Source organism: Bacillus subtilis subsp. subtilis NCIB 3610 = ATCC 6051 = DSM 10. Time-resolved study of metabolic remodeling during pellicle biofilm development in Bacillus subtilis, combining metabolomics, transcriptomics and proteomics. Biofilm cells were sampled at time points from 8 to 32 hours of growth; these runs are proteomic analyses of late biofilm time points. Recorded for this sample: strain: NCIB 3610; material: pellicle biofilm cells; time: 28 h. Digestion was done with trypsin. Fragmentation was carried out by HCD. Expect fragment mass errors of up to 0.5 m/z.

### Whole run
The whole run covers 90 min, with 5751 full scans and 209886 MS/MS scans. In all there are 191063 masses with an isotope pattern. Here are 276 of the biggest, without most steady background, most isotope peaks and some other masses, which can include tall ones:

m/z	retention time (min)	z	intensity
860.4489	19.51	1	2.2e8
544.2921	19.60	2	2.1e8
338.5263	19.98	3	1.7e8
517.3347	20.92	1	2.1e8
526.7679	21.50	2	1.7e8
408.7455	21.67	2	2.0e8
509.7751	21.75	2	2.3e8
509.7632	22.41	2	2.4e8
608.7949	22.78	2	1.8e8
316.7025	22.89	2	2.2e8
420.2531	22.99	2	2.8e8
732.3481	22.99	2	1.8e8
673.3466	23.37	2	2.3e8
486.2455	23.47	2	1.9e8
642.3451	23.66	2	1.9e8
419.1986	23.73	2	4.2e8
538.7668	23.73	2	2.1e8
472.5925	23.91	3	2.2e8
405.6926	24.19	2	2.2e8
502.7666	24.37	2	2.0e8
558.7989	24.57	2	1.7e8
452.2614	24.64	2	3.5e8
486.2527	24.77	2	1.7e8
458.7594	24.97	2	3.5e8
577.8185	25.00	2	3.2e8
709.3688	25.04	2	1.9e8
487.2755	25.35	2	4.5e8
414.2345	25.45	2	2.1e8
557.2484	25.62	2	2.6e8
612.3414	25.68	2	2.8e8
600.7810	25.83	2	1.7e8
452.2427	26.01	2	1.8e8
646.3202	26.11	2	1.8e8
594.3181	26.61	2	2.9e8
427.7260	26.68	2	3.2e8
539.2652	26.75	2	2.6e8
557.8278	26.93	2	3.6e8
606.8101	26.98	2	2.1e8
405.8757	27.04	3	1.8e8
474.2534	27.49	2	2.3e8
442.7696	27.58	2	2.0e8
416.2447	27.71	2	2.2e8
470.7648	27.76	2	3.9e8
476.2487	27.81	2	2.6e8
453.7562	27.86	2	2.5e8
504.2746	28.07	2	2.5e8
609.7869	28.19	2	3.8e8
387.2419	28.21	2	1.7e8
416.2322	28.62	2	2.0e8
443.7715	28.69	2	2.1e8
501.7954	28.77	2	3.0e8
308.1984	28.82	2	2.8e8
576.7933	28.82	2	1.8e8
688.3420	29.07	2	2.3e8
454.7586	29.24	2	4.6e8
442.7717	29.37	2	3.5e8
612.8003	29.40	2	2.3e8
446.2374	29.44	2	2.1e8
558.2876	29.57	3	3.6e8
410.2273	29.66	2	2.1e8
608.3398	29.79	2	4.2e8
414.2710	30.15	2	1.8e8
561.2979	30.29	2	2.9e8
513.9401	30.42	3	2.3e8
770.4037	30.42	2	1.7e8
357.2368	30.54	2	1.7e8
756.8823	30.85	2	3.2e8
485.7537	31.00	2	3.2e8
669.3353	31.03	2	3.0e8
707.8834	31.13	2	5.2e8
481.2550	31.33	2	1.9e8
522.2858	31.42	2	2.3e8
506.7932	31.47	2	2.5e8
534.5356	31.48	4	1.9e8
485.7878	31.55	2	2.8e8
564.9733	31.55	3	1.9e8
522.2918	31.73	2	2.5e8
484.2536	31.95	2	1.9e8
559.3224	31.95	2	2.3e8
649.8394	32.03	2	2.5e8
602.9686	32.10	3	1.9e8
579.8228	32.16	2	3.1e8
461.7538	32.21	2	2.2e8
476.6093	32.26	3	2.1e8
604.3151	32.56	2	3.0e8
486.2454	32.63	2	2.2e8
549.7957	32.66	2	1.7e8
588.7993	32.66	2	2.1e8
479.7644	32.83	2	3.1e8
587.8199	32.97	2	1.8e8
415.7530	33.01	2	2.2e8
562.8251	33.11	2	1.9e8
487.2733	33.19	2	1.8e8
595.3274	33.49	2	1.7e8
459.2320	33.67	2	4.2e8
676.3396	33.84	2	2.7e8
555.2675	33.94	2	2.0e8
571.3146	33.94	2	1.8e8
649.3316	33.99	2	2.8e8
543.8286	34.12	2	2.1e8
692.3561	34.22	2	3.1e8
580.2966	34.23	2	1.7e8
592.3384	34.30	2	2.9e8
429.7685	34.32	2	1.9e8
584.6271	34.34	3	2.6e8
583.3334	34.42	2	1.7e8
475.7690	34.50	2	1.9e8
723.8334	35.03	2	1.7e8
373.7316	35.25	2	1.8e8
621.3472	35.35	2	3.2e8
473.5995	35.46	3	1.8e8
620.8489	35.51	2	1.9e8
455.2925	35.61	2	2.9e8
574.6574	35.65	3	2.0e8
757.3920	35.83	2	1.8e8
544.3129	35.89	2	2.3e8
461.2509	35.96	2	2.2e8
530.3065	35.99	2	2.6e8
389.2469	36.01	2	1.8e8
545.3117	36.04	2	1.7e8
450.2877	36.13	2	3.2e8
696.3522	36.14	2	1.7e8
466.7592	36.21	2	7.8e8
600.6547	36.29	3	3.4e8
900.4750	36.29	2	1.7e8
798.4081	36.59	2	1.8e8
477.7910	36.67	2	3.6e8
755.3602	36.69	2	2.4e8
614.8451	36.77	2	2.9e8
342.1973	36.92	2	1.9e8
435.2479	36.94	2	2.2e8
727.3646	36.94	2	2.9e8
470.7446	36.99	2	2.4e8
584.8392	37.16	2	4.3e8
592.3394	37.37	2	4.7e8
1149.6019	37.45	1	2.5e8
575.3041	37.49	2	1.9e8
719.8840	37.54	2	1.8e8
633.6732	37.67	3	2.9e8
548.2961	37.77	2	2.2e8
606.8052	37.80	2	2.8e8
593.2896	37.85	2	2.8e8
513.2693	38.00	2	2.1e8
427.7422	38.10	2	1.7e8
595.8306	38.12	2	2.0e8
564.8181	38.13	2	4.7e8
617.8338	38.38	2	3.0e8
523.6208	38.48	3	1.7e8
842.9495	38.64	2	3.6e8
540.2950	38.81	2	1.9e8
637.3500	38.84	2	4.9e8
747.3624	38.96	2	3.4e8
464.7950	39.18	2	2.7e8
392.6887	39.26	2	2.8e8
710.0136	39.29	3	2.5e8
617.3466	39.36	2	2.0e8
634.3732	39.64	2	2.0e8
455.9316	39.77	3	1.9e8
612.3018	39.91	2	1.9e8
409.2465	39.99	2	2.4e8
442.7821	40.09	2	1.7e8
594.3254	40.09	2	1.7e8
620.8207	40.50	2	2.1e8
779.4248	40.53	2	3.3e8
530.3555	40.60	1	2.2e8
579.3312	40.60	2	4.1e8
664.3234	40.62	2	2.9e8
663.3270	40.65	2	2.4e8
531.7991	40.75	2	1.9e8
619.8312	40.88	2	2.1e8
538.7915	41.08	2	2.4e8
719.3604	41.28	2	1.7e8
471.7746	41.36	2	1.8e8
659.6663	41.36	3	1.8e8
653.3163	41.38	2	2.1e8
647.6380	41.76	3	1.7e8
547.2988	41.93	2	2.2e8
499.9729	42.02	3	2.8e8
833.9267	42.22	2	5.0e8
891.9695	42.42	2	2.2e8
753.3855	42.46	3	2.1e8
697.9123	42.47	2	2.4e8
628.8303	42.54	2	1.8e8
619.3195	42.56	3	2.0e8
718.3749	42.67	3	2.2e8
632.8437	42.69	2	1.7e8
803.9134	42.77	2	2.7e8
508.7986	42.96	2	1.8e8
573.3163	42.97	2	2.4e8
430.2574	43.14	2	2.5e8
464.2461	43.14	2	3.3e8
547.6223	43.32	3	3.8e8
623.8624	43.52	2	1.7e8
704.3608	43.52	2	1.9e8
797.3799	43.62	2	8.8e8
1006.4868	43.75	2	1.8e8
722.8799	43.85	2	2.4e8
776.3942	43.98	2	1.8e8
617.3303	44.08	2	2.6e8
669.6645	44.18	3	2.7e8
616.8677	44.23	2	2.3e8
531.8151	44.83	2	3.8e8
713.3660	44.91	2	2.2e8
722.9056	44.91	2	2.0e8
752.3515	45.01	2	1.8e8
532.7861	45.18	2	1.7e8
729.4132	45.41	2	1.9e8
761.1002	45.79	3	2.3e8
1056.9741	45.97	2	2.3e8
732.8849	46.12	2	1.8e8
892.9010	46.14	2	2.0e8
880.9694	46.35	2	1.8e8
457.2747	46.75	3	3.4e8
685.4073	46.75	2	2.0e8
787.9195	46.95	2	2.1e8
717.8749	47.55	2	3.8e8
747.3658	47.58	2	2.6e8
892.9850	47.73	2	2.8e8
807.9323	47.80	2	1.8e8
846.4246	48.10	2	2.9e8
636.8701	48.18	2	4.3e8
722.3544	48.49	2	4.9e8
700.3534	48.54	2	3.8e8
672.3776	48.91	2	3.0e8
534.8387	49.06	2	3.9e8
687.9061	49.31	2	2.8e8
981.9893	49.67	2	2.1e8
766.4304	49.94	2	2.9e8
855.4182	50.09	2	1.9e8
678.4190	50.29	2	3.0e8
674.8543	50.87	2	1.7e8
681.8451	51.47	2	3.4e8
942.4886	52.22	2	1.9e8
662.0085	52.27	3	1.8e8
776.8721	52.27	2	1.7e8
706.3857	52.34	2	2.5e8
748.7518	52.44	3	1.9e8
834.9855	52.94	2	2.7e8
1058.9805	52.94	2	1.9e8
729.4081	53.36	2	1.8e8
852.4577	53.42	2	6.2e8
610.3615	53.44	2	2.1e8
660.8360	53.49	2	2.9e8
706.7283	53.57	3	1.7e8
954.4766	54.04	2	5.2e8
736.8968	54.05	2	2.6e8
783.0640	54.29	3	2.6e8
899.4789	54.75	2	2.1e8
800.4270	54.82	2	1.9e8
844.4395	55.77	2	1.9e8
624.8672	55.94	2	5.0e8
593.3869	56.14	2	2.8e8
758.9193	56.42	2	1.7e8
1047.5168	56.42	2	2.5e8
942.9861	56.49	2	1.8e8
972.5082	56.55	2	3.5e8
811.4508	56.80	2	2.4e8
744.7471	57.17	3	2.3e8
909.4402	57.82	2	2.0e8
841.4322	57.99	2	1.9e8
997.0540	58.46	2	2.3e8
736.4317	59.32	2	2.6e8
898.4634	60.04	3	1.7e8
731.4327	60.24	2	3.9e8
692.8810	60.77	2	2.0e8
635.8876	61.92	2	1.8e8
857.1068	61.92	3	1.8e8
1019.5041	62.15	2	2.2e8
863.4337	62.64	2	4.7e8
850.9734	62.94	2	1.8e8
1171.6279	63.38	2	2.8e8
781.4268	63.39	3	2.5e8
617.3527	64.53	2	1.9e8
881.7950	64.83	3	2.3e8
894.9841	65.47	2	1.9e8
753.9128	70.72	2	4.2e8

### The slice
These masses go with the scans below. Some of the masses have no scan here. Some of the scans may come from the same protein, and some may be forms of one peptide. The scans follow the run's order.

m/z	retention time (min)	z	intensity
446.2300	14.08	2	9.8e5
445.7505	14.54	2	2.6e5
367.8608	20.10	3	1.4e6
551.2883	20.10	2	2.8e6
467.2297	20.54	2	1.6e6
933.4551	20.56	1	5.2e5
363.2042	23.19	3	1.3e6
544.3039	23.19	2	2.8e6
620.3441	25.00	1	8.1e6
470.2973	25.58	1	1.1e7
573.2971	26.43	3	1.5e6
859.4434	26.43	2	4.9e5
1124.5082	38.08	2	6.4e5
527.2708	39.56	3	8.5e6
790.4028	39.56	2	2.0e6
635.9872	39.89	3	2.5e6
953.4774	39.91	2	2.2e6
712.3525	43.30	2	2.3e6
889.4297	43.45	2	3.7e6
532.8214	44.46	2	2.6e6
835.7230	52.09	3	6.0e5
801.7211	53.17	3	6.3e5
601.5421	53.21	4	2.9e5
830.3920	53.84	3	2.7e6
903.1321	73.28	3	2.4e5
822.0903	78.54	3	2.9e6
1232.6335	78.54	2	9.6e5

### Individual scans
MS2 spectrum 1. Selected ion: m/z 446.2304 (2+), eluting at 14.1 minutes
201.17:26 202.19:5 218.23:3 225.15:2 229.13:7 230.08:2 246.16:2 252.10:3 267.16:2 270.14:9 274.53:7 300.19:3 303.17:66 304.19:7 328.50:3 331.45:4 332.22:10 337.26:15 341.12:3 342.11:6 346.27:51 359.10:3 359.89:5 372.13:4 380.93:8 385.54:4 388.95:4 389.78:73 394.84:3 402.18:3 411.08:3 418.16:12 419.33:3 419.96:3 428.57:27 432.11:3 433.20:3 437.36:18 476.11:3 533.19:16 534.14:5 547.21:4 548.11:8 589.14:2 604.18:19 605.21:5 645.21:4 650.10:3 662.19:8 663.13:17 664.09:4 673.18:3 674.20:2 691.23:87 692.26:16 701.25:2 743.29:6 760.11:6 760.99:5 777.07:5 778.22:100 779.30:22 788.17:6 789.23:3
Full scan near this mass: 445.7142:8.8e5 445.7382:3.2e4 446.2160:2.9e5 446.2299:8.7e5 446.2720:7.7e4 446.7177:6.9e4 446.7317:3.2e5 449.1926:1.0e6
Hits: {"LSSADDKR": "95%"}
Protein: Toxin YokI (yokI, O31998) (or a close relative)
Peak identities:
303.17: y2
418.16: y3
533.19: y4
604.18: y5
691.23: y6
346.27: y6²⁺
778.22: y7
389.78: y7²⁺
201.17: b2
359.10: b4
589.14: b6
337.26: y6-H2O²⁺
270.14: b3-H2O
341.12: b4-H2O
437.36: precursor-H2O²⁺
419.33: y3 13C
534.14: y4 13C
605.21: y5 13C
692.26: y6 13C
779.30: y7 13C

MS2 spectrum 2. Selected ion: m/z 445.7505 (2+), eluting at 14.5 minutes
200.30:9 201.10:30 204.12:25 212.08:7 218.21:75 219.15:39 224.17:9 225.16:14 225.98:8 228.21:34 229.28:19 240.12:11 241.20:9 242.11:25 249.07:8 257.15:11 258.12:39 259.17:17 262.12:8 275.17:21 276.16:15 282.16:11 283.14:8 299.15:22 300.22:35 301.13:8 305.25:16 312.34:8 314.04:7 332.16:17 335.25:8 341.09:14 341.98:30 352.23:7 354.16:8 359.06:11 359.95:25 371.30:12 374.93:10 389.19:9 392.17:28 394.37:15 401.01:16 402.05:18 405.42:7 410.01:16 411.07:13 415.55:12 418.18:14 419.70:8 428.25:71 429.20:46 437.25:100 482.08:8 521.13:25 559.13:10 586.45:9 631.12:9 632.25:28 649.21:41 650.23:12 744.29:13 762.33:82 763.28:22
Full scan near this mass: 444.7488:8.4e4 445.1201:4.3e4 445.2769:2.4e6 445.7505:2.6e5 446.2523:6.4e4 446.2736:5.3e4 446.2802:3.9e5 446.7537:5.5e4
Hits: {"KLQESTGK": "99%"}
Protein: Toxin YokI (yokI, O31998) (or a close relative)
Peak identities:
204.12: y2
305.25: y3
392.17: y4
521.13: y5
649.21: y6
762.33: y7
242.11: b2
744.29: b7
632.25: y6-NH3
224.17: b2-H2O
225.16: b2-NH3
352.23: b3-H2O
650.23: y6 13C
763.28: y7 13C

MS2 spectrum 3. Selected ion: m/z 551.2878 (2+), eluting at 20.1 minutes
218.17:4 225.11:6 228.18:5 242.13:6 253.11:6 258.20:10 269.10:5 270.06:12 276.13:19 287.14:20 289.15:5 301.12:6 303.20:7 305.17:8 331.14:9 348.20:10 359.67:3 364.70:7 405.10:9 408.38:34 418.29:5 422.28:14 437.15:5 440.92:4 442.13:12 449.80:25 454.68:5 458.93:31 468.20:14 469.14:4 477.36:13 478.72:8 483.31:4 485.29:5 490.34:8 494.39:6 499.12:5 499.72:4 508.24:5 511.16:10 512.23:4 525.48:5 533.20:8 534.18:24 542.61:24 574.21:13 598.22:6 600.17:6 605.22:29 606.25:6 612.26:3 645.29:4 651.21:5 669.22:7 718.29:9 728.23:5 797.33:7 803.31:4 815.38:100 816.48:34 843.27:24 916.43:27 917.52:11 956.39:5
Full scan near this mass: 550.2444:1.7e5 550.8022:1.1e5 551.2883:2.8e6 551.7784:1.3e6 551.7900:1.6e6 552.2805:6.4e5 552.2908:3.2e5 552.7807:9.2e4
Hits: {"NATPIHYSAK": "99%"}
Protein: Toxin YokI (yokI, O31998)
Peak identities:
218.17: y2
305.17: y3
468.20: y4
605.22: y5
303.20: y5²⁺
718.29: y6
359.67: y6²⁺
815.38: y7
408.38: y7²⁺
916.43: y8
458.93: y8²⁺
797.33: b7
449.80: y8-H2O²⁺
269.10: b3-H2O
270.06: b3-NH3
287.14: b3 or y3-H2O
469.14: y4 13C
816.48: y7 13C
917.52: y8 13C

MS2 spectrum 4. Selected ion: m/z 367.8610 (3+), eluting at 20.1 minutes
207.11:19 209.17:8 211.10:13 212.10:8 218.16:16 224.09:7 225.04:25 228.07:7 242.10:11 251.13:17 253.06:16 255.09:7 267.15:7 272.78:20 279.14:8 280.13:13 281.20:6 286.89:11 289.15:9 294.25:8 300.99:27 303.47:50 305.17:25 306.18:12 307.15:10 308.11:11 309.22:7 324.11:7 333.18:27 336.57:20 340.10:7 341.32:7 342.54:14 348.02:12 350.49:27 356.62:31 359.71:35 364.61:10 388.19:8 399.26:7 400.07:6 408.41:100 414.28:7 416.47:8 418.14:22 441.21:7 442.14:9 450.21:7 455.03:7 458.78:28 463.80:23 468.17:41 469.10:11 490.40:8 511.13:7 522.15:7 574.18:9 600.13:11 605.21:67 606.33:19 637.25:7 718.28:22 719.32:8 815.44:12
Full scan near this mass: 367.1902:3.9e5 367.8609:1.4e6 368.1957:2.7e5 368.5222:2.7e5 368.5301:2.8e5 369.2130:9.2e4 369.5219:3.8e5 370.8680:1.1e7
The same neutral mass as scan 3, at another charge and at about the same time. The peaks in common include that scan's y4, y5, y5²⁺, y6, y6²⁺, y7, y7²⁺ and y8²⁺.
Hits: {"NATPIHYSAK": "99%"}
Protein: Toxin YokI (yokI, O31998)
Peak identities:
218.16: y2
305.17: y3
468.17: y4
605.21: y5
303.47: y5²⁺
718.28: y6
359.71: y6²⁺
815.44: y7
408.41: y7²⁺
458.78: y8²⁺
469.10: y4 13C
606.33: y5 13C
719.32: y6 13C

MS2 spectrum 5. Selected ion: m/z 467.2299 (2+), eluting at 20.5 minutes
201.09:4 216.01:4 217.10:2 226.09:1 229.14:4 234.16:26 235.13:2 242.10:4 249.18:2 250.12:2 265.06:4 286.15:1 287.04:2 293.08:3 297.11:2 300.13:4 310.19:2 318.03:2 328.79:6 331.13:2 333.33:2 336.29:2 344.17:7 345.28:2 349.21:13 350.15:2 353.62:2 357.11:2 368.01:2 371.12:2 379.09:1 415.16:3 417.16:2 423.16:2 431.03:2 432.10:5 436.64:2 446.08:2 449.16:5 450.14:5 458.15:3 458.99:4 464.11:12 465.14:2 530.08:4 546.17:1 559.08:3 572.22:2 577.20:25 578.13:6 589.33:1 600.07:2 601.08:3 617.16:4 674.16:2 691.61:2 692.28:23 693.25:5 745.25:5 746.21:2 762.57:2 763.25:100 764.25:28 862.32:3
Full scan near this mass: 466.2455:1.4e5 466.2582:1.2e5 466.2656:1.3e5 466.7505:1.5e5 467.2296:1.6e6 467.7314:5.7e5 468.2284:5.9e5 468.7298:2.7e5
Hits: {"AVADLDDSK": "99%"}
Protein: Toxin YokI (yokI, O31998)
Peak identities:
234.16: y2
349.21: y3
464.11: y4
577.20: y5
692.28: y6
763.25: y7
862.32: y8
242.10: b3
216.01: y2-H2O
331.13: y3-H2O
446.08: y4-H2O
745.25: y7-H2O
458.15: precursor-H2O²⁺
350.15: y3 13C
465.14: y4 13C
578.13: y5 13C
693.25: y6 13C
746.21: y7-H2O 13C
764.25: y7 13C

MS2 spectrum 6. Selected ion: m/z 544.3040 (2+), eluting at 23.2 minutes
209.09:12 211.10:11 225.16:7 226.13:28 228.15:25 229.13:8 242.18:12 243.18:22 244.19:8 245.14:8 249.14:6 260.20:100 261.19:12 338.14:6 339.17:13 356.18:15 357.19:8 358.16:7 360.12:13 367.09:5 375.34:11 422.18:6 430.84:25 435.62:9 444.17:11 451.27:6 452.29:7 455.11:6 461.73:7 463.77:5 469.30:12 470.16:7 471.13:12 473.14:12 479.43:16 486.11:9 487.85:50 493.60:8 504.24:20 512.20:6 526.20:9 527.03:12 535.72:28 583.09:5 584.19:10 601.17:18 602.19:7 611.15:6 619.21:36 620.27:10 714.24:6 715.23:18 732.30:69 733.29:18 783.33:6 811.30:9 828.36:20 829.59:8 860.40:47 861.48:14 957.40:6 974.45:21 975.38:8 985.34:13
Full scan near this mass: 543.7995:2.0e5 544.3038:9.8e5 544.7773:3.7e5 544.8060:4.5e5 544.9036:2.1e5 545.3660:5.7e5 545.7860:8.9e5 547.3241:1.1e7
Hits: {"INKLDEDLK": "50%", "LNKLDEDLK": "50%"}
These differ only by I and L, which have the same mass.
Protein: Toxin YokI (yokI, O31998) (or a close relative)
Peak identities (first sequence):
260.20: y2
504.24: y4
619.21: y5
732.30: y6
860.40: y7
430.84: y7²⁺
974.45: y8
487.85: y8²⁺
228.15: b2
356.18: b3
469.30: b4
584.19: b5
828.36: b7
242.18: y2-H2O
714.24: y6-H2O
957.40: y8-NH3
211.10: b2-NH3
338.14: b3-H2O
339.17: b3-NH3
451.27: b4-H2O
452.29: b4-NH3
811.30: b7-NH3
620.27: y5 13C
733.29: y6 13C
861.48: y7 13C
975.38: y8 13C

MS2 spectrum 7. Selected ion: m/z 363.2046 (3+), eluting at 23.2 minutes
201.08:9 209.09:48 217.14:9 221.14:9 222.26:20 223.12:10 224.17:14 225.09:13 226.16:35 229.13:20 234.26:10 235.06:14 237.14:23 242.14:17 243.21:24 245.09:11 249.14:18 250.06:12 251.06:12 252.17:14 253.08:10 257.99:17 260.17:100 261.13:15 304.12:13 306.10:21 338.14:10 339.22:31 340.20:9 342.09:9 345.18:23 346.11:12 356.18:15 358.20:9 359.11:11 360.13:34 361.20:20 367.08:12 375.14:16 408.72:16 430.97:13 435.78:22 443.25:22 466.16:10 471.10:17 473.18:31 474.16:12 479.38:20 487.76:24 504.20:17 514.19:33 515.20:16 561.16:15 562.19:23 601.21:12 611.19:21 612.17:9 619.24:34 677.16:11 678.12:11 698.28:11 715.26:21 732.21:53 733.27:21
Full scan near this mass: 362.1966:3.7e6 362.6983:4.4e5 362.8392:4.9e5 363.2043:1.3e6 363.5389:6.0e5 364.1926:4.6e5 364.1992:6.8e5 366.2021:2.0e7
Hits: {"INKLDEDLK": "50%", "LNKLDEDLK": "50%"}
These differ only by I and L, which have the same mass.
Protein: Toxin YokI (yokI, O31998) (or a close relative)
Peak identities (first sequence):
260.17: y2
375.14: y3
504.20: y4
619.24: y5
732.21: y6
430.97: y7²⁺
487.76: y8²⁺
356.18: b3
226.16: b4-H2O²⁺
733.27: y6 13C

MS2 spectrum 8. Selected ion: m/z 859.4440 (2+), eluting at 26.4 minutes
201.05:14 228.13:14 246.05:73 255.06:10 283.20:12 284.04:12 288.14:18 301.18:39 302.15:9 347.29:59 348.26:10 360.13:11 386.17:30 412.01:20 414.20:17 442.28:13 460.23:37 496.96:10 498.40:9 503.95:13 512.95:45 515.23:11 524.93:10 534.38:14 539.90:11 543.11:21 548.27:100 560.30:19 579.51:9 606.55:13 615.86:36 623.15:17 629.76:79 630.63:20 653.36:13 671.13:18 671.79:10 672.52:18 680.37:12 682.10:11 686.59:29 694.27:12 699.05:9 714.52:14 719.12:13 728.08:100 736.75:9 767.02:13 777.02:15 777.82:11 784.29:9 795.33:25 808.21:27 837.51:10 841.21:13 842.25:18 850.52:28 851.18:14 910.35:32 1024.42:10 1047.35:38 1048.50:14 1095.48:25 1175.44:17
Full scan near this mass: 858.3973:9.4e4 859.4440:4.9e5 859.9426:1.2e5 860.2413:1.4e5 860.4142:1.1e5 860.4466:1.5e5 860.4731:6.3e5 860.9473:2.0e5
Hits: {"KGDIEQHSEAYLTVK": "99%"}
Protein: Toxin YokI (yokI, O31998)
Peak identities:
246.05: y2
347.29: y3
460.23: y4
623.15: y5
694.27: y6
910.35: y8
1047.35: y9
1175.44: y10
767.02: y13²⁺
795.33: y14²⁺
301.18: b3
414.20: b4
543.11: b5
671.13: b6
808.21: b7
1024.42: b9
512.95: b9²⁺
1095.48: b10
548.27: b10²⁺
629.76: b11²⁺
228.13: y2-H2O
284.04: b3-NH3
386.17: a4
515.23: a5 or y9-H2O²⁺
850.52: precursor-H2O²⁺
1048.50: y9 13C

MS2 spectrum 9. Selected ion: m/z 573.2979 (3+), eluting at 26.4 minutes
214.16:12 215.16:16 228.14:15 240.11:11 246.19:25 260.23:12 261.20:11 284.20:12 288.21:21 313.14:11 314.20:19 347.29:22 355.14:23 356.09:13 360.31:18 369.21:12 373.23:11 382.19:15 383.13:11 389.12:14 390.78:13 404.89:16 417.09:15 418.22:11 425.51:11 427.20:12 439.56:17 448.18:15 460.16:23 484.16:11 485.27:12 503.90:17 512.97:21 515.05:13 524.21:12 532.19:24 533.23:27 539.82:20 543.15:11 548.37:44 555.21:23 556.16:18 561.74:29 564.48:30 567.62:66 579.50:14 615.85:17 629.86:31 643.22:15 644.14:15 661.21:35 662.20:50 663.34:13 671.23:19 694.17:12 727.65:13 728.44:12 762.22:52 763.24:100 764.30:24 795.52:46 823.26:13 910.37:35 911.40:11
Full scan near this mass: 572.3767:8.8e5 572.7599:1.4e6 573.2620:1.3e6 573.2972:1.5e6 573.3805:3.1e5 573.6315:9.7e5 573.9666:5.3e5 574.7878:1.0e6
Same neutral mass as scan 8, in a different charge state and at about the same time. Recurring here: scan 8's b10²⁺, b11²⁺, y2, y3, y4, y6, y8 and y14²⁺.
Hits: {"KGDIEQHSEAYLTVK": "99%"}
Protein: Toxin YokI (yokI, O31998)
Peak identities:
246.19: y2
347.29: y3
460.16: y4
694.17: y6
823.26: y7
910.37: y8
524.21: y9²⁺
795.52: y14²⁺
543.15: b5
671.23: b6
404.89: b7²⁺
448.18: b8²⁺
512.97: b9²⁺
548.37: b10²⁺
629.86: b11²⁺
567.62: precursor-H2O³⁺
911.40: y8 13C

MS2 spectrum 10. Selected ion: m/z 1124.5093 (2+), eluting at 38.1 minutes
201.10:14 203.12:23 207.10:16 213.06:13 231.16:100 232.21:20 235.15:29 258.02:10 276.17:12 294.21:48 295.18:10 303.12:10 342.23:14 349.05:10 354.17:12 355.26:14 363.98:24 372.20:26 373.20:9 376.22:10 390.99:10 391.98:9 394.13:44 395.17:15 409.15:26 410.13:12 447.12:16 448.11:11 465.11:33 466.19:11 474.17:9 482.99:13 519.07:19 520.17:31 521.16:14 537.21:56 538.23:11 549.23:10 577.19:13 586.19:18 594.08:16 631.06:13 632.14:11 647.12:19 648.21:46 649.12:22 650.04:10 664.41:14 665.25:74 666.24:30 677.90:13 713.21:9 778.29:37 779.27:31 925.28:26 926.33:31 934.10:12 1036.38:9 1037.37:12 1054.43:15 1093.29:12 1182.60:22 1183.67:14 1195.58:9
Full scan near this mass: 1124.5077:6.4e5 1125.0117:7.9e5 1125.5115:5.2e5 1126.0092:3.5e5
Hits: {"TEYAETEQNEQFIQQDFK": "99%"}
Protein: Toxin YokI (yokI, O31998)
Peak identities:
294.21: y2
409.15: y3
537.21: y4
665.25: y5
778.29: y6
925.28: y7
1182.60: y9
231.16: b2
394.13: b3
465.11: b4
594.08: b5
1195.58: b10
276.17: y2-H2O
520.17: y4-NH3
1036.38: y8-NH3
213.06: b2-H2O
376.22: b3-H2O
447.12: b4-H2O
203.12: a2
395.17: b3 13C
466.19: b4 13C
521.16: y4-NH3 13C
538.23: y4 13C
666.24: y5 13C
1183.67: y9 13C

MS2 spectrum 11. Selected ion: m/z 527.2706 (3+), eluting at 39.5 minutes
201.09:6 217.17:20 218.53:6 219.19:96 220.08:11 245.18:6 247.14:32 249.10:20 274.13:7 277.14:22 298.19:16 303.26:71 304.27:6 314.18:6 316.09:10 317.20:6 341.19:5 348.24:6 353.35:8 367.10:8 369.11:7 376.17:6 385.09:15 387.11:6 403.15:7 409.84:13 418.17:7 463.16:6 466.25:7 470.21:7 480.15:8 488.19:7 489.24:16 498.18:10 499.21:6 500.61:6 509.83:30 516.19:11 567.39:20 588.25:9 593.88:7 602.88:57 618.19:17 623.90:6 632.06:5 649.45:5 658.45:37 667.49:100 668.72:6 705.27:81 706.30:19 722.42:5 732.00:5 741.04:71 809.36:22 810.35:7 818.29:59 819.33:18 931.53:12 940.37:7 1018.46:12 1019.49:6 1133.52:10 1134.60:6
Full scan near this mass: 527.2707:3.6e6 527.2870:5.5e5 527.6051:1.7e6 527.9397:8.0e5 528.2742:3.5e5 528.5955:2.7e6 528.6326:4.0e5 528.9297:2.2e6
Hits: {"VFEADSLLSEADKR": "99%"}
Protein: Toxin YokI (yokI, O31998)
Peak identities:
303.26: y2
418.17: y3
489.24: y4
245.18: y4²⁺
618.19: y5
705.27: y6
353.35: y6²⁺
818.29: y7
409.84: y7²⁺
931.53: y8
466.25: y8²⁺
1018.46: y9
509.83: y9²⁺
1133.52: y10
567.39: y10²⁺
602.88: y11²⁺
667.49: y12²⁺
741.04: y13²⁺
247.14: b2
376.17: b3
658.45: y12-H2O²⁺
219.19: a2
348.24: a3
706.30: y6 13C
819.33: y7 13C
1019.49: y9 13C
1134.60: y10 13C

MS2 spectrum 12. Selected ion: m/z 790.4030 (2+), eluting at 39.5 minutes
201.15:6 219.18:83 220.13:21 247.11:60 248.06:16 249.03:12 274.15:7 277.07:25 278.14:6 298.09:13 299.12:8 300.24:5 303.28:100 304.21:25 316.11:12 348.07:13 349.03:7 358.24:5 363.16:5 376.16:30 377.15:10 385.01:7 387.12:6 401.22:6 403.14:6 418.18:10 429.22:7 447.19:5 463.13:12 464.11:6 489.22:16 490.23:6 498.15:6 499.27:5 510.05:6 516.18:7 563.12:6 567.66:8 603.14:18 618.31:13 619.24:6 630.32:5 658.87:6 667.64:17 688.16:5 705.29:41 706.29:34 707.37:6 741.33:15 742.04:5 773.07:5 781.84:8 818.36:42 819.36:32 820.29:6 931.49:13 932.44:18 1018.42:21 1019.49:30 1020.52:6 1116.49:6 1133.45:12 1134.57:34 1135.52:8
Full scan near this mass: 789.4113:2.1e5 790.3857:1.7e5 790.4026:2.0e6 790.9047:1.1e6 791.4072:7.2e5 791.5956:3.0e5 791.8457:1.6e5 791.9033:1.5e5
The same neutral mass as scan 11, at another charge and at about the same time. Shared peaks include scan 11's y5, y6, y7, y8, y9, y10, y12²⁺ and y13²⁺.
Hits: {"VFEADSLLSEADKR": "99%"}
Protein: Toxin YokI (yokI, O31998)
Peak identities:
303.28: y2
418.18: y3
489.22: y4
618.31: y5
705.29: y6
818.36: y7
931.49: y8
1018.42: y9
1133.45: y10
667.64: y12²⁺
741.33: y13²⁺
247.11: b2
376.16: b3
447.19: b4
401.22: y3-NH3
1116.49: y10-NH3
358.24: b3-H2O
429.22: b4-H2O
219.18: a2
348.07: a3
1134.57: a11
377.15: b3 13C
490.23: y4 13C
619.24: y5 13C

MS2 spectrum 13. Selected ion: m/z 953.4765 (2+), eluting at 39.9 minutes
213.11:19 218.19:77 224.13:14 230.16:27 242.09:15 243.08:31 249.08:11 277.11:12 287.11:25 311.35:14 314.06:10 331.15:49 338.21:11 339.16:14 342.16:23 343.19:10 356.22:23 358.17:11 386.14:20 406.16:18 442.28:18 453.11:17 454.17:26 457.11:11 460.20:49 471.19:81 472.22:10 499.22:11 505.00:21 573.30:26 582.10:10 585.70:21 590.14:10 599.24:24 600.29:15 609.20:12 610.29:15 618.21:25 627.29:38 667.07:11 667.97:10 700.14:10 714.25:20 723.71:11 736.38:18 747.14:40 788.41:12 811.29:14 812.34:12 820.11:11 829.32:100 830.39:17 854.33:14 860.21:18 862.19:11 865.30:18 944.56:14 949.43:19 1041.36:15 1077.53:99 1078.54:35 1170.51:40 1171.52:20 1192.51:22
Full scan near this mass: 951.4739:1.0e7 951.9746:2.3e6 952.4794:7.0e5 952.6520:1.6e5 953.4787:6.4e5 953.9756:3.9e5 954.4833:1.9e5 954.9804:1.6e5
Hits: {"KLNDGVSDPDEYLEIAK": "99%"}
Protein: Toxin YokI (yokI, O31998) (or a close relative)
Peak identities:
218.19: y2
331.15: y3
460.20: y4
573.30: y5
736.38: y6
865.30: y7
1077.53: y9
1192.51: y10
242.09: b2
356.22: b3
471.19: b4
627.29: b6
714.25: b7
829.32: b8
1041.36: b10
1170.51: b11
224.13: b2-H2O
338.21: b3-H2O
339.16: b3-NH3
453.11: b4-H2O
454.17: b4-NH3
609.20: b6-H2O
610.29: b6-NH3
811.29: b8-H2O
599.24: a6
944.56: precursor-H2O²⁺
472.22: b4 13C
830.39: b8 13C
1078.54: y9 13C
1171.52: b11 13C

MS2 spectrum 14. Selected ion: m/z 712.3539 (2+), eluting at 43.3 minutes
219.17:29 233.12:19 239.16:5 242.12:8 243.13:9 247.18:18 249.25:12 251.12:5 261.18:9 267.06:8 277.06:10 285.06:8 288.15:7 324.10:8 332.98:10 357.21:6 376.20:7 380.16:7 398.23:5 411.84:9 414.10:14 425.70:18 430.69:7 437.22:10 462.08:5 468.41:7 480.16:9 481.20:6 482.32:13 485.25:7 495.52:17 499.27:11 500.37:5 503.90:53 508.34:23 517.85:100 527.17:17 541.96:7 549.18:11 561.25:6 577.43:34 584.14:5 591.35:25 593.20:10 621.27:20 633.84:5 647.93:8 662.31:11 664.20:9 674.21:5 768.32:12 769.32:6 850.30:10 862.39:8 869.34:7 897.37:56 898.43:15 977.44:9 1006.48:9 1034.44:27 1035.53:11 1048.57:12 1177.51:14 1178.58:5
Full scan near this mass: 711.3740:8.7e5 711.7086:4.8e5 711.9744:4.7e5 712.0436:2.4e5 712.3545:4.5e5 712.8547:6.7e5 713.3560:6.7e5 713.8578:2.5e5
Compared with scan 11, the neutral mass is about 156.10 Da lighter. The peaks in common include that scan's b2 and b3. Shifted by that mass: that scan's y4 to 332.98 (y3 here), y5 to 462.08 (y4 here), y6 to 549.18 (y5 here), y7 to 662.31 (y6 here), y9 to 862.39 (y8 here).
Hits: {"VFEADSLLSEADK": "90%"}
Protein: Toxin YokI (yokI, O31998)
Peak identities:
332.98: y3
462.08: y4
549.18: y5
662.31: y6
862.39: y8
977.44: y9
1048.57: y10
1177.51: y11
247.18: b2
376.20: b3
219.17: a2
621.27: a6
1178.58: y11 13C

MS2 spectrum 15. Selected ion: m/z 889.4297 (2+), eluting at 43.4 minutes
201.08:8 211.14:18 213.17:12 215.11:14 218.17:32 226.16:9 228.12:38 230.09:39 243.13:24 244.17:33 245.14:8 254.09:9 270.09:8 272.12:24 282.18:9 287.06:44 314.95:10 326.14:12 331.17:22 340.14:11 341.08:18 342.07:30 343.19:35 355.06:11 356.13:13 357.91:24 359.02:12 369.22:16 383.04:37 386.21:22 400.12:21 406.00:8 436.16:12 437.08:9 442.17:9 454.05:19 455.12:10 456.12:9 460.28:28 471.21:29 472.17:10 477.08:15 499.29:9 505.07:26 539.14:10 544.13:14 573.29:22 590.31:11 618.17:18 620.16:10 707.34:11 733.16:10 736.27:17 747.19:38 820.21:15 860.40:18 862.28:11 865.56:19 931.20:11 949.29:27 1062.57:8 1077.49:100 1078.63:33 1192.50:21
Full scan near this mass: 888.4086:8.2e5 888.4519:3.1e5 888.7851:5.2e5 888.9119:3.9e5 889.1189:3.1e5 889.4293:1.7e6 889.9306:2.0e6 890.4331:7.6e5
Relative to scan 13, the neutral mass is about 128.09 Da lighter. Recurring here: that scan's y2, y3, y4, y5, y6, y7, y9 and y10. Shifted by that mass: that scan's b3 to 228.12 (b2 here), b4 to 343.19 (b3 here), b6 to 499.29 (b5 here).
Hits: {"LNDGVSDPDEYLEIAK": "99%"}
Protein: Toxin YokI (yokI, O31998) (or a close relative)
Peak identities:
218.17: y2
331.17: y3
460.28: y4
573.29: y5
736.27: y6
865.56: y7
1077.49: y9
1192.50: y10
228.12: b2
343.19: b3
400.12: b4
499.29: b5
201.08: y2-NH3
211.14: b2-NH3
326.14: b3-NH3
383.04: b4-NH3
471.21: a5
1078.63: y9 13C

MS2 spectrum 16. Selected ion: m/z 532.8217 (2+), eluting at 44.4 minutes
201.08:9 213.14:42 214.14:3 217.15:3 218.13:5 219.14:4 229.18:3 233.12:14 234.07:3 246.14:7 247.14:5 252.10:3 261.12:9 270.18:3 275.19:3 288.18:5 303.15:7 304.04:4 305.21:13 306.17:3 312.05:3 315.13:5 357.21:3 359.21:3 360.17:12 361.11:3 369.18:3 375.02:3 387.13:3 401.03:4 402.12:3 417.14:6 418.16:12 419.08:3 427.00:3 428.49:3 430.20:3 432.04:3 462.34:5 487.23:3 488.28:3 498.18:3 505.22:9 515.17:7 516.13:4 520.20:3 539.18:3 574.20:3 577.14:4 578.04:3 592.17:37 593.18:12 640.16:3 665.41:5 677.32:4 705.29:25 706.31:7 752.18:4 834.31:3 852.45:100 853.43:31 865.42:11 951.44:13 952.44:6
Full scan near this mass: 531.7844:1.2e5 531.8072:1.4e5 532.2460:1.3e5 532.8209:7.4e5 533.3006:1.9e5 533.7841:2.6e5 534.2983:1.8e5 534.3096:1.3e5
Hits: {"IVFLSSISAK": "99%"}
Protein: Toxin YokI (yokI, O31998)
Peak identities:
218.13: y2
305.21: y3
418.16: y4
505.22: y5
592.17: y6
705.29: y7
852.45: y8
951.44: y9
213.14: b2
360.17: b3
201.08: y2-NH3
487.23: y5-H2O
488.28: y5-NH3
574.20: y6-H2O
361.11: b3 13C
419.08: y4 13C
593.18: y6 13C
706.31: y7 13C
853.43: y8 13C
952.44: y9 13C

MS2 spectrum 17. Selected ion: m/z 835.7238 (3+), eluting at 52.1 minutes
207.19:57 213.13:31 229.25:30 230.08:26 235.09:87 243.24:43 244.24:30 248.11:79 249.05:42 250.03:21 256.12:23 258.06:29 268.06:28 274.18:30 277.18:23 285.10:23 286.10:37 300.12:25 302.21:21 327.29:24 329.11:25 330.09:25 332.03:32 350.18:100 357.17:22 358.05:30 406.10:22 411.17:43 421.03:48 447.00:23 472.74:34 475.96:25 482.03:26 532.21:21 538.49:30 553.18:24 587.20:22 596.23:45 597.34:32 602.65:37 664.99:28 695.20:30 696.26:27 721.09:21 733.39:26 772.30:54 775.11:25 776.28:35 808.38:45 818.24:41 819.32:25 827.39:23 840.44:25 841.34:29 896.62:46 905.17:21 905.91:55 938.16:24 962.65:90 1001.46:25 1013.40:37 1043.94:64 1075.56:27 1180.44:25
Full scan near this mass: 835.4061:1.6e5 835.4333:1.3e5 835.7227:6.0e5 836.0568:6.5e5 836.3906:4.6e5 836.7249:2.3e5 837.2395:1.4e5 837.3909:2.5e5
Hits: {"M(+15.99)SDAYIEESFLEHELVNAYTK": "99%"}
Protein: Toxin YokI (yokI, O31998)
Peak identities:
248.11: y2
411.17: y3
596.23: y5
695.20: y6
808.38: y7
602.65: y10²⁺
905.17: y15²⁺
235.09: b2
350.18: b3
421.03: b4
905.91: b15²⁺
1180.44: b20²⁺
332.03: b3-H2O
776.28: y13²⁺ or b13-H2O²⁺
840.44: y14²⁺ or b14-H2O²⁺

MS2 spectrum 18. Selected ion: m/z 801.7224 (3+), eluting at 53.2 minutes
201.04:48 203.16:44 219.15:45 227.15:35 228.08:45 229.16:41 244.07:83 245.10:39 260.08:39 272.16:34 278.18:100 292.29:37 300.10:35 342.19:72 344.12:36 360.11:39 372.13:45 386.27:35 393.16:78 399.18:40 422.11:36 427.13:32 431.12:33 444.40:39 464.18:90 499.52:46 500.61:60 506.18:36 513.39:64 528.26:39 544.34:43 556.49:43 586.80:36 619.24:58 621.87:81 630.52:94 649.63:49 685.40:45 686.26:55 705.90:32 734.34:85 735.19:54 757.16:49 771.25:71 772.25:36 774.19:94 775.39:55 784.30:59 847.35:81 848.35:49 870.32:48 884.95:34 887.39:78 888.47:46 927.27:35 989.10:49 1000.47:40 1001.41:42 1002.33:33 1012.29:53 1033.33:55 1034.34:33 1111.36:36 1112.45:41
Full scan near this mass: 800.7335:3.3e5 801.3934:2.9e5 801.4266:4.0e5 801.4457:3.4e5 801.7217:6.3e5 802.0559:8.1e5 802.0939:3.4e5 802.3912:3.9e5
Hits: {"AFYHDHVGVTDQWIDLIDMK": "99%"}
Protein: Toxin YokI (yokI, O31998)
Peak identities:
278.18: y2
393.16: y3
506.18: y4
619.24: y5
734.34: y6
847.35: y7
1033.33: y8
219.15: b2
771.25: b6
386.27: b6²⁺
870.32: b7
927.27: b8
464.18: b8²⁺
621.87: b11²⁺
686.26: b12²⁺
260.08: y2-H2O or b4²⁺
772.25: b6 13C
848.35: y7 13C
1034.34: y8 13C

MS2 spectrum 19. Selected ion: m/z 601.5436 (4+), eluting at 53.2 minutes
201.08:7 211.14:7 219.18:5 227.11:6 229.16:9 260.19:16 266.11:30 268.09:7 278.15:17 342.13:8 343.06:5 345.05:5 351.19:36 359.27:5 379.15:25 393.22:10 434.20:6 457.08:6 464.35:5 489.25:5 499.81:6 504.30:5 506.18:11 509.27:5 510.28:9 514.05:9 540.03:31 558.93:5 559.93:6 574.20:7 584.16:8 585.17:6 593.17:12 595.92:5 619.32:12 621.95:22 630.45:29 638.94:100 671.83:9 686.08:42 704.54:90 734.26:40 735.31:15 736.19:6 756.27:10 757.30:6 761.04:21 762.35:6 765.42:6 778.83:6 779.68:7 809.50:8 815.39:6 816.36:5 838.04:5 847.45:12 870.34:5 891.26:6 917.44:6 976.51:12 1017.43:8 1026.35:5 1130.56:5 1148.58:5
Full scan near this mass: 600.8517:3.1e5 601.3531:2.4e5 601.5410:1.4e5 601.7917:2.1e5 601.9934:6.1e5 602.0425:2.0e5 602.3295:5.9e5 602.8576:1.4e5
Same neutral mass as scan 18, at another charge and at about the same time. Shared peaks include that scan's b11²⁺, b12²⁺, y2, y3, y4, y5, y6 and y7.
Hits: {"AFYHDHVGVTDQWIDLIDMK": "99%"}
Protein: Toxin YokI (yokI, O31998)
Peak identities:
278.15: y2
393.22: y3
506.18: y4
619.32: y5
734.26: y6
847.45: y7
638.94: y10²⁺
219.18: b2
870.34: b7
464.35: b8²⁺
1026.35: b9
621.95: b11²⁺
686.08: b12²⁺
778.83: b13²⁺
489.25: y4-NH3
201.08: b2-H2O
260.19: b4²⁺ or y2-H2O
735.31: y6 13C

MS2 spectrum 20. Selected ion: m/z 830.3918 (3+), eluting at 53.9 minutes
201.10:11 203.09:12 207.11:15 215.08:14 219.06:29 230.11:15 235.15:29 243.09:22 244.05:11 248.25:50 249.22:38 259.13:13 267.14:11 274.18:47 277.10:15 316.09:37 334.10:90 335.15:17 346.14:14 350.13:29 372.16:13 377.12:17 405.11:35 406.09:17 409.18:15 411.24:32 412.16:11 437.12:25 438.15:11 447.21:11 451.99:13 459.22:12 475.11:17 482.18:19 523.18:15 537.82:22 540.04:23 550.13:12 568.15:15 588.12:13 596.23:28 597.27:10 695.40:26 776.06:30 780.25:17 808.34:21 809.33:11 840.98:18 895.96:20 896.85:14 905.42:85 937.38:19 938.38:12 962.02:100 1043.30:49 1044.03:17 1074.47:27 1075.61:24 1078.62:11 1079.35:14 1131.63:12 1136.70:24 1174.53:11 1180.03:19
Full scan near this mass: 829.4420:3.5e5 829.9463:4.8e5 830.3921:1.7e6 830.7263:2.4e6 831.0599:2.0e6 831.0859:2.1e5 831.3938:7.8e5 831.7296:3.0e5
Compared with scan 17, this peptide measures about 16.00 Da lighter. Recurring here: that scan's y2, y3, y5, y6, y7 and y15²⁺. Shifted by that mass: scan 17's b2 to 219.06, b3 to 334.10, b4 to 405.11.
Hits: {"MSDAYIEESFLEHELVNAYTK": "99%"}
Protein: Toxin YokI (yokI, O31998)
Peak identities:
248.25: y2
411.24: y3
482.18: y4
596.23: y5
695.40: y6
808.34: y7
937.38: y8
1074.47: y9
537.82: y9²⁺
776.06: y13²⁺
905.42: y15²⁺
1043.30: y17²⁺
1078.62: y18²⁺
1180.03: y20²⁺
219.06: b2
334.10: b3
405.11: b4
568.15: b5
230.11: y2-H2O
201.10: b2-H2O
316.09: b3-H2O
377.12: a4
412.16: y3 13C
597.27: y5 13C
809.33: y7 13C
938.38: y8 13C

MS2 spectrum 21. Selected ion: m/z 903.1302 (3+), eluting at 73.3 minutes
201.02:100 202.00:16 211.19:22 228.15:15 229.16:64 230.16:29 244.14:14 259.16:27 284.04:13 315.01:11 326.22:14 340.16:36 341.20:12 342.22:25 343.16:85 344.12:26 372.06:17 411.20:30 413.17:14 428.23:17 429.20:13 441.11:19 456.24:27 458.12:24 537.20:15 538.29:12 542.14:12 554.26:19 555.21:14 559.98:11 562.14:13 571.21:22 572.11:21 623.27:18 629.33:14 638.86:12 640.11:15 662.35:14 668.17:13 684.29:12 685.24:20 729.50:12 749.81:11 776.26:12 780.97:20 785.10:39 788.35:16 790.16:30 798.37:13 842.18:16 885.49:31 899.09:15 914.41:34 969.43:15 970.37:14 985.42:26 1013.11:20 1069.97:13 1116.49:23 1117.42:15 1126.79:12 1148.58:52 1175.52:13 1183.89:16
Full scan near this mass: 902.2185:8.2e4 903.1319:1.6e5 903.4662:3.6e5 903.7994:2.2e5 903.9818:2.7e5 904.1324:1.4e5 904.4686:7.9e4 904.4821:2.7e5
Hits: {"DILNDINDILPLEIFSTEDFKDK": "99%"}
Protein: Toxin YokI (yokI, O31998)
Peak identities:
537.20: y4
969.43: y8
1116.49: y9
785.10: y13²⁺
1126.79: y19²⁺
1183.89: y20²⁺
229.16: b2
342.22: b3
456.24: b4
571.21: b5
684.29: b6
798.37: b7
244.14: y2-H2O
554.26: b5-NH3
201.02: a2
428.23: a4
1117.42: y9 13C

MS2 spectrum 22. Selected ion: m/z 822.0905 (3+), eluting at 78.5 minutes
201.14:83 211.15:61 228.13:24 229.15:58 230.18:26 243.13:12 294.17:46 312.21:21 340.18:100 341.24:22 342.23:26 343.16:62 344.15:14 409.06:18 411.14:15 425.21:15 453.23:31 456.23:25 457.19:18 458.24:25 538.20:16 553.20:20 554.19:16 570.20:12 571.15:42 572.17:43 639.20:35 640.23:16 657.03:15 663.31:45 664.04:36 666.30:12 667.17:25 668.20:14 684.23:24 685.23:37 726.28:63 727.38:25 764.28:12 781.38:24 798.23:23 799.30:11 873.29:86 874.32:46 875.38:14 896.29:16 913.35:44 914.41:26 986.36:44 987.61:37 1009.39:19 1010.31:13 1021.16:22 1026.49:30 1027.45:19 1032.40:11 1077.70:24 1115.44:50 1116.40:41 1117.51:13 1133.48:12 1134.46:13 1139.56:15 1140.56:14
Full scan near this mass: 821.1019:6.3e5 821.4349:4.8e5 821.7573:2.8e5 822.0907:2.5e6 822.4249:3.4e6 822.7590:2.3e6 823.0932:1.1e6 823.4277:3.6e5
Relative to scan 21, this peptide measures about 243.12 Da lighter. Recurring here: that scan's b2, b3, b4, b5, b6 and b7. Moved by the same mass, divided by the ion's charge: scan 21's y4 to 294.17 (y2 here), y8 to 726.28 (y6 here), y9 to 873.29 (y7 here), y13²⁺ to 663.31 (y11²⁺ here).
Hits: {"DILNDINDILPLEIFSTEDFK": "99%"}
Protein: Toxin YokI (yokI, O31998)
Peak identities:
294.17: y2
409.06: y3
538.20: y4
639.20: y5
726.28: y6
873.29: y7
986.36: y8
1115.44: y9
663.31: y11²⁺
229.15: b2
342.23: b3
456.23: b4
571.15: b5
684.23: b6
798.23: b7
1026.49: b9
1139.56: b10
570.20: b10²⁺
553.20: b5-H2O
781.38: b7-NH3
896.29: b8-NH3
1009.39: b9-NH3
201.14: a2
666.30: b6-H2O or b12-H2O²⁺
913.35: b8 or b16²⁺
640.23: y5 13C
727.38: y6 13C
799.30: b7 13C
874.32: y7 13C
1010.31: b9-NH3 13C
1027.45: b9 13C
1116.40: y9 13C

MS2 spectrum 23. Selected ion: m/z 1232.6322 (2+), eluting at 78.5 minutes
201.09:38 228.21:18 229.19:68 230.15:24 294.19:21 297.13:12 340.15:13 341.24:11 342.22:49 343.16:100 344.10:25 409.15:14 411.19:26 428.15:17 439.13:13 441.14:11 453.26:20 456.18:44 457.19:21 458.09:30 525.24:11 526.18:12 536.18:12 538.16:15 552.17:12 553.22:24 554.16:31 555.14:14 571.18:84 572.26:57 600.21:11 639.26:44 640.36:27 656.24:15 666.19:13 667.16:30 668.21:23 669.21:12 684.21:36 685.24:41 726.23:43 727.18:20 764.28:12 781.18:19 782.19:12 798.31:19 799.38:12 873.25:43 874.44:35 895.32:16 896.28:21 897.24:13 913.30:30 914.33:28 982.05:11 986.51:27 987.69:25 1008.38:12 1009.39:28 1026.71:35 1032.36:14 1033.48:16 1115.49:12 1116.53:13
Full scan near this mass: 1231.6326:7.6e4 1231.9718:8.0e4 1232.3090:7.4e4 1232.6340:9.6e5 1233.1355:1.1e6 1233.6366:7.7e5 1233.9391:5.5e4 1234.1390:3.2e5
Same neutral mass as scan 22, in a different charge state and at about the same time. Shared peaks include that scan's y2, y3, y4, y5, y6, y7, y8 and y9.
Hits: {"DILNDINDILPLEIFSTEDFK": "99%"}
Protein: Toxin YokI (yokI, O31998)
Peak identities:
294.19: y2
409.15: y3
538.16: y4
639.26: y5
726.23: y6
873.25: y7
986.51: y8
1115.49: y9
229.19: b2
342.22: b3
456.18: b4
571.18: b5
684.21: b6
798.31: b7
913.30: b8
439.13: b4-NH3
553.22: b5-H2O
554.16: b5-NH3
666.19: b6-H2O
667.16: b6-NH3
781.18: b7-NH3
895.32: b8-H2O
896.28: b8-NH3
1008.38: b9-H2O
1009.39: b9-NH3
201.09: a2
428.15: a4
656.24: a6
555.14: b5-NH3 13C
727.18: y6 13C
782.19: b7-NH3 13C
799.38: b7 13C
897.24: b8-NH3 13C

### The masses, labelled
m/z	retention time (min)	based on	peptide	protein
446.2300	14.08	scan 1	LSSADDKR	yokI (or a close relative)
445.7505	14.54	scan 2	KLQESTGK	yokI (or a close relative)
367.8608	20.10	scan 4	NATPIHYSAK	yokI
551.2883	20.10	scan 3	NATPIHYSAK	yokI
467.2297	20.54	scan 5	AVADLDDSK	yokI
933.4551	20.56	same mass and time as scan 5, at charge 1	AVADLDDSK	yokI
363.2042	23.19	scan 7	INKLDEDLK (I or L uncertain)	yokI (or a close relative)
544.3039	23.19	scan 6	INKLDEDLK (I or L uncertain)	yokI (or a close relative)
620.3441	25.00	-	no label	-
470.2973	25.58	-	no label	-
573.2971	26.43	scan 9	KGDIEQHSEAYLTVK	yokI
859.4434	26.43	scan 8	KGDIEQHSEAYLTVK	yokI
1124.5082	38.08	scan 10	TEYAETEQNEQFIQQDFK	yokI
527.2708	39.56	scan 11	VFEADSLLSEADKR	yokI
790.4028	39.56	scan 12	VFEADSLLSEADKR	yokI
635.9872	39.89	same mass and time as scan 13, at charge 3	KLNDGVSDPDEYLEIAK	yokI (or a close relative)
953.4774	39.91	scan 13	KLNDGVSDPDEYLEIAK	yokI (or a close relative)
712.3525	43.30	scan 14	VFEADSLLSEADK	yokI
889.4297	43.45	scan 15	LNDGVSDPDEYLEIAK	yokI (or a close relative)
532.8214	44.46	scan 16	IVFLSSISAK	yokI
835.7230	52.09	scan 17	M(+15.99)SDAYIEESFLEHELVNAYTK	yokI
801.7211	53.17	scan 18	AFYHDHVGVTDQWIDLIDMK	yokI
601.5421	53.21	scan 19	AFYHDHVGVTDQWIDLIDMK	yokI
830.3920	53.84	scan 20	MSDAYIEESFLEHELVNAYTK	yokI
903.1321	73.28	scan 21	DILNDINDILPLEIFSTEDFKDK	yokI
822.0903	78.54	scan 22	DILNDINDILPLEIFSTEDFK	yokI
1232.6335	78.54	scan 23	DILNDINDILPLEIFSTEDFK	yokI

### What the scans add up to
- Scans 1, 2, 3, 4, 5, 6, 7, 8, 9, 10, 11, 12, 13, 14, 15, 16, 17, 18, 19, 20, 21, 22 and 23: 16 peptides of Toxin YokI (yokI, O31998). These scans cover residues 3-16, 36-44, 55-84, 90-110, 124-154, 161-195, 198-207, 218-232 and 247-263 of its 571 residues. 5 of the peptides could also come from a close relative.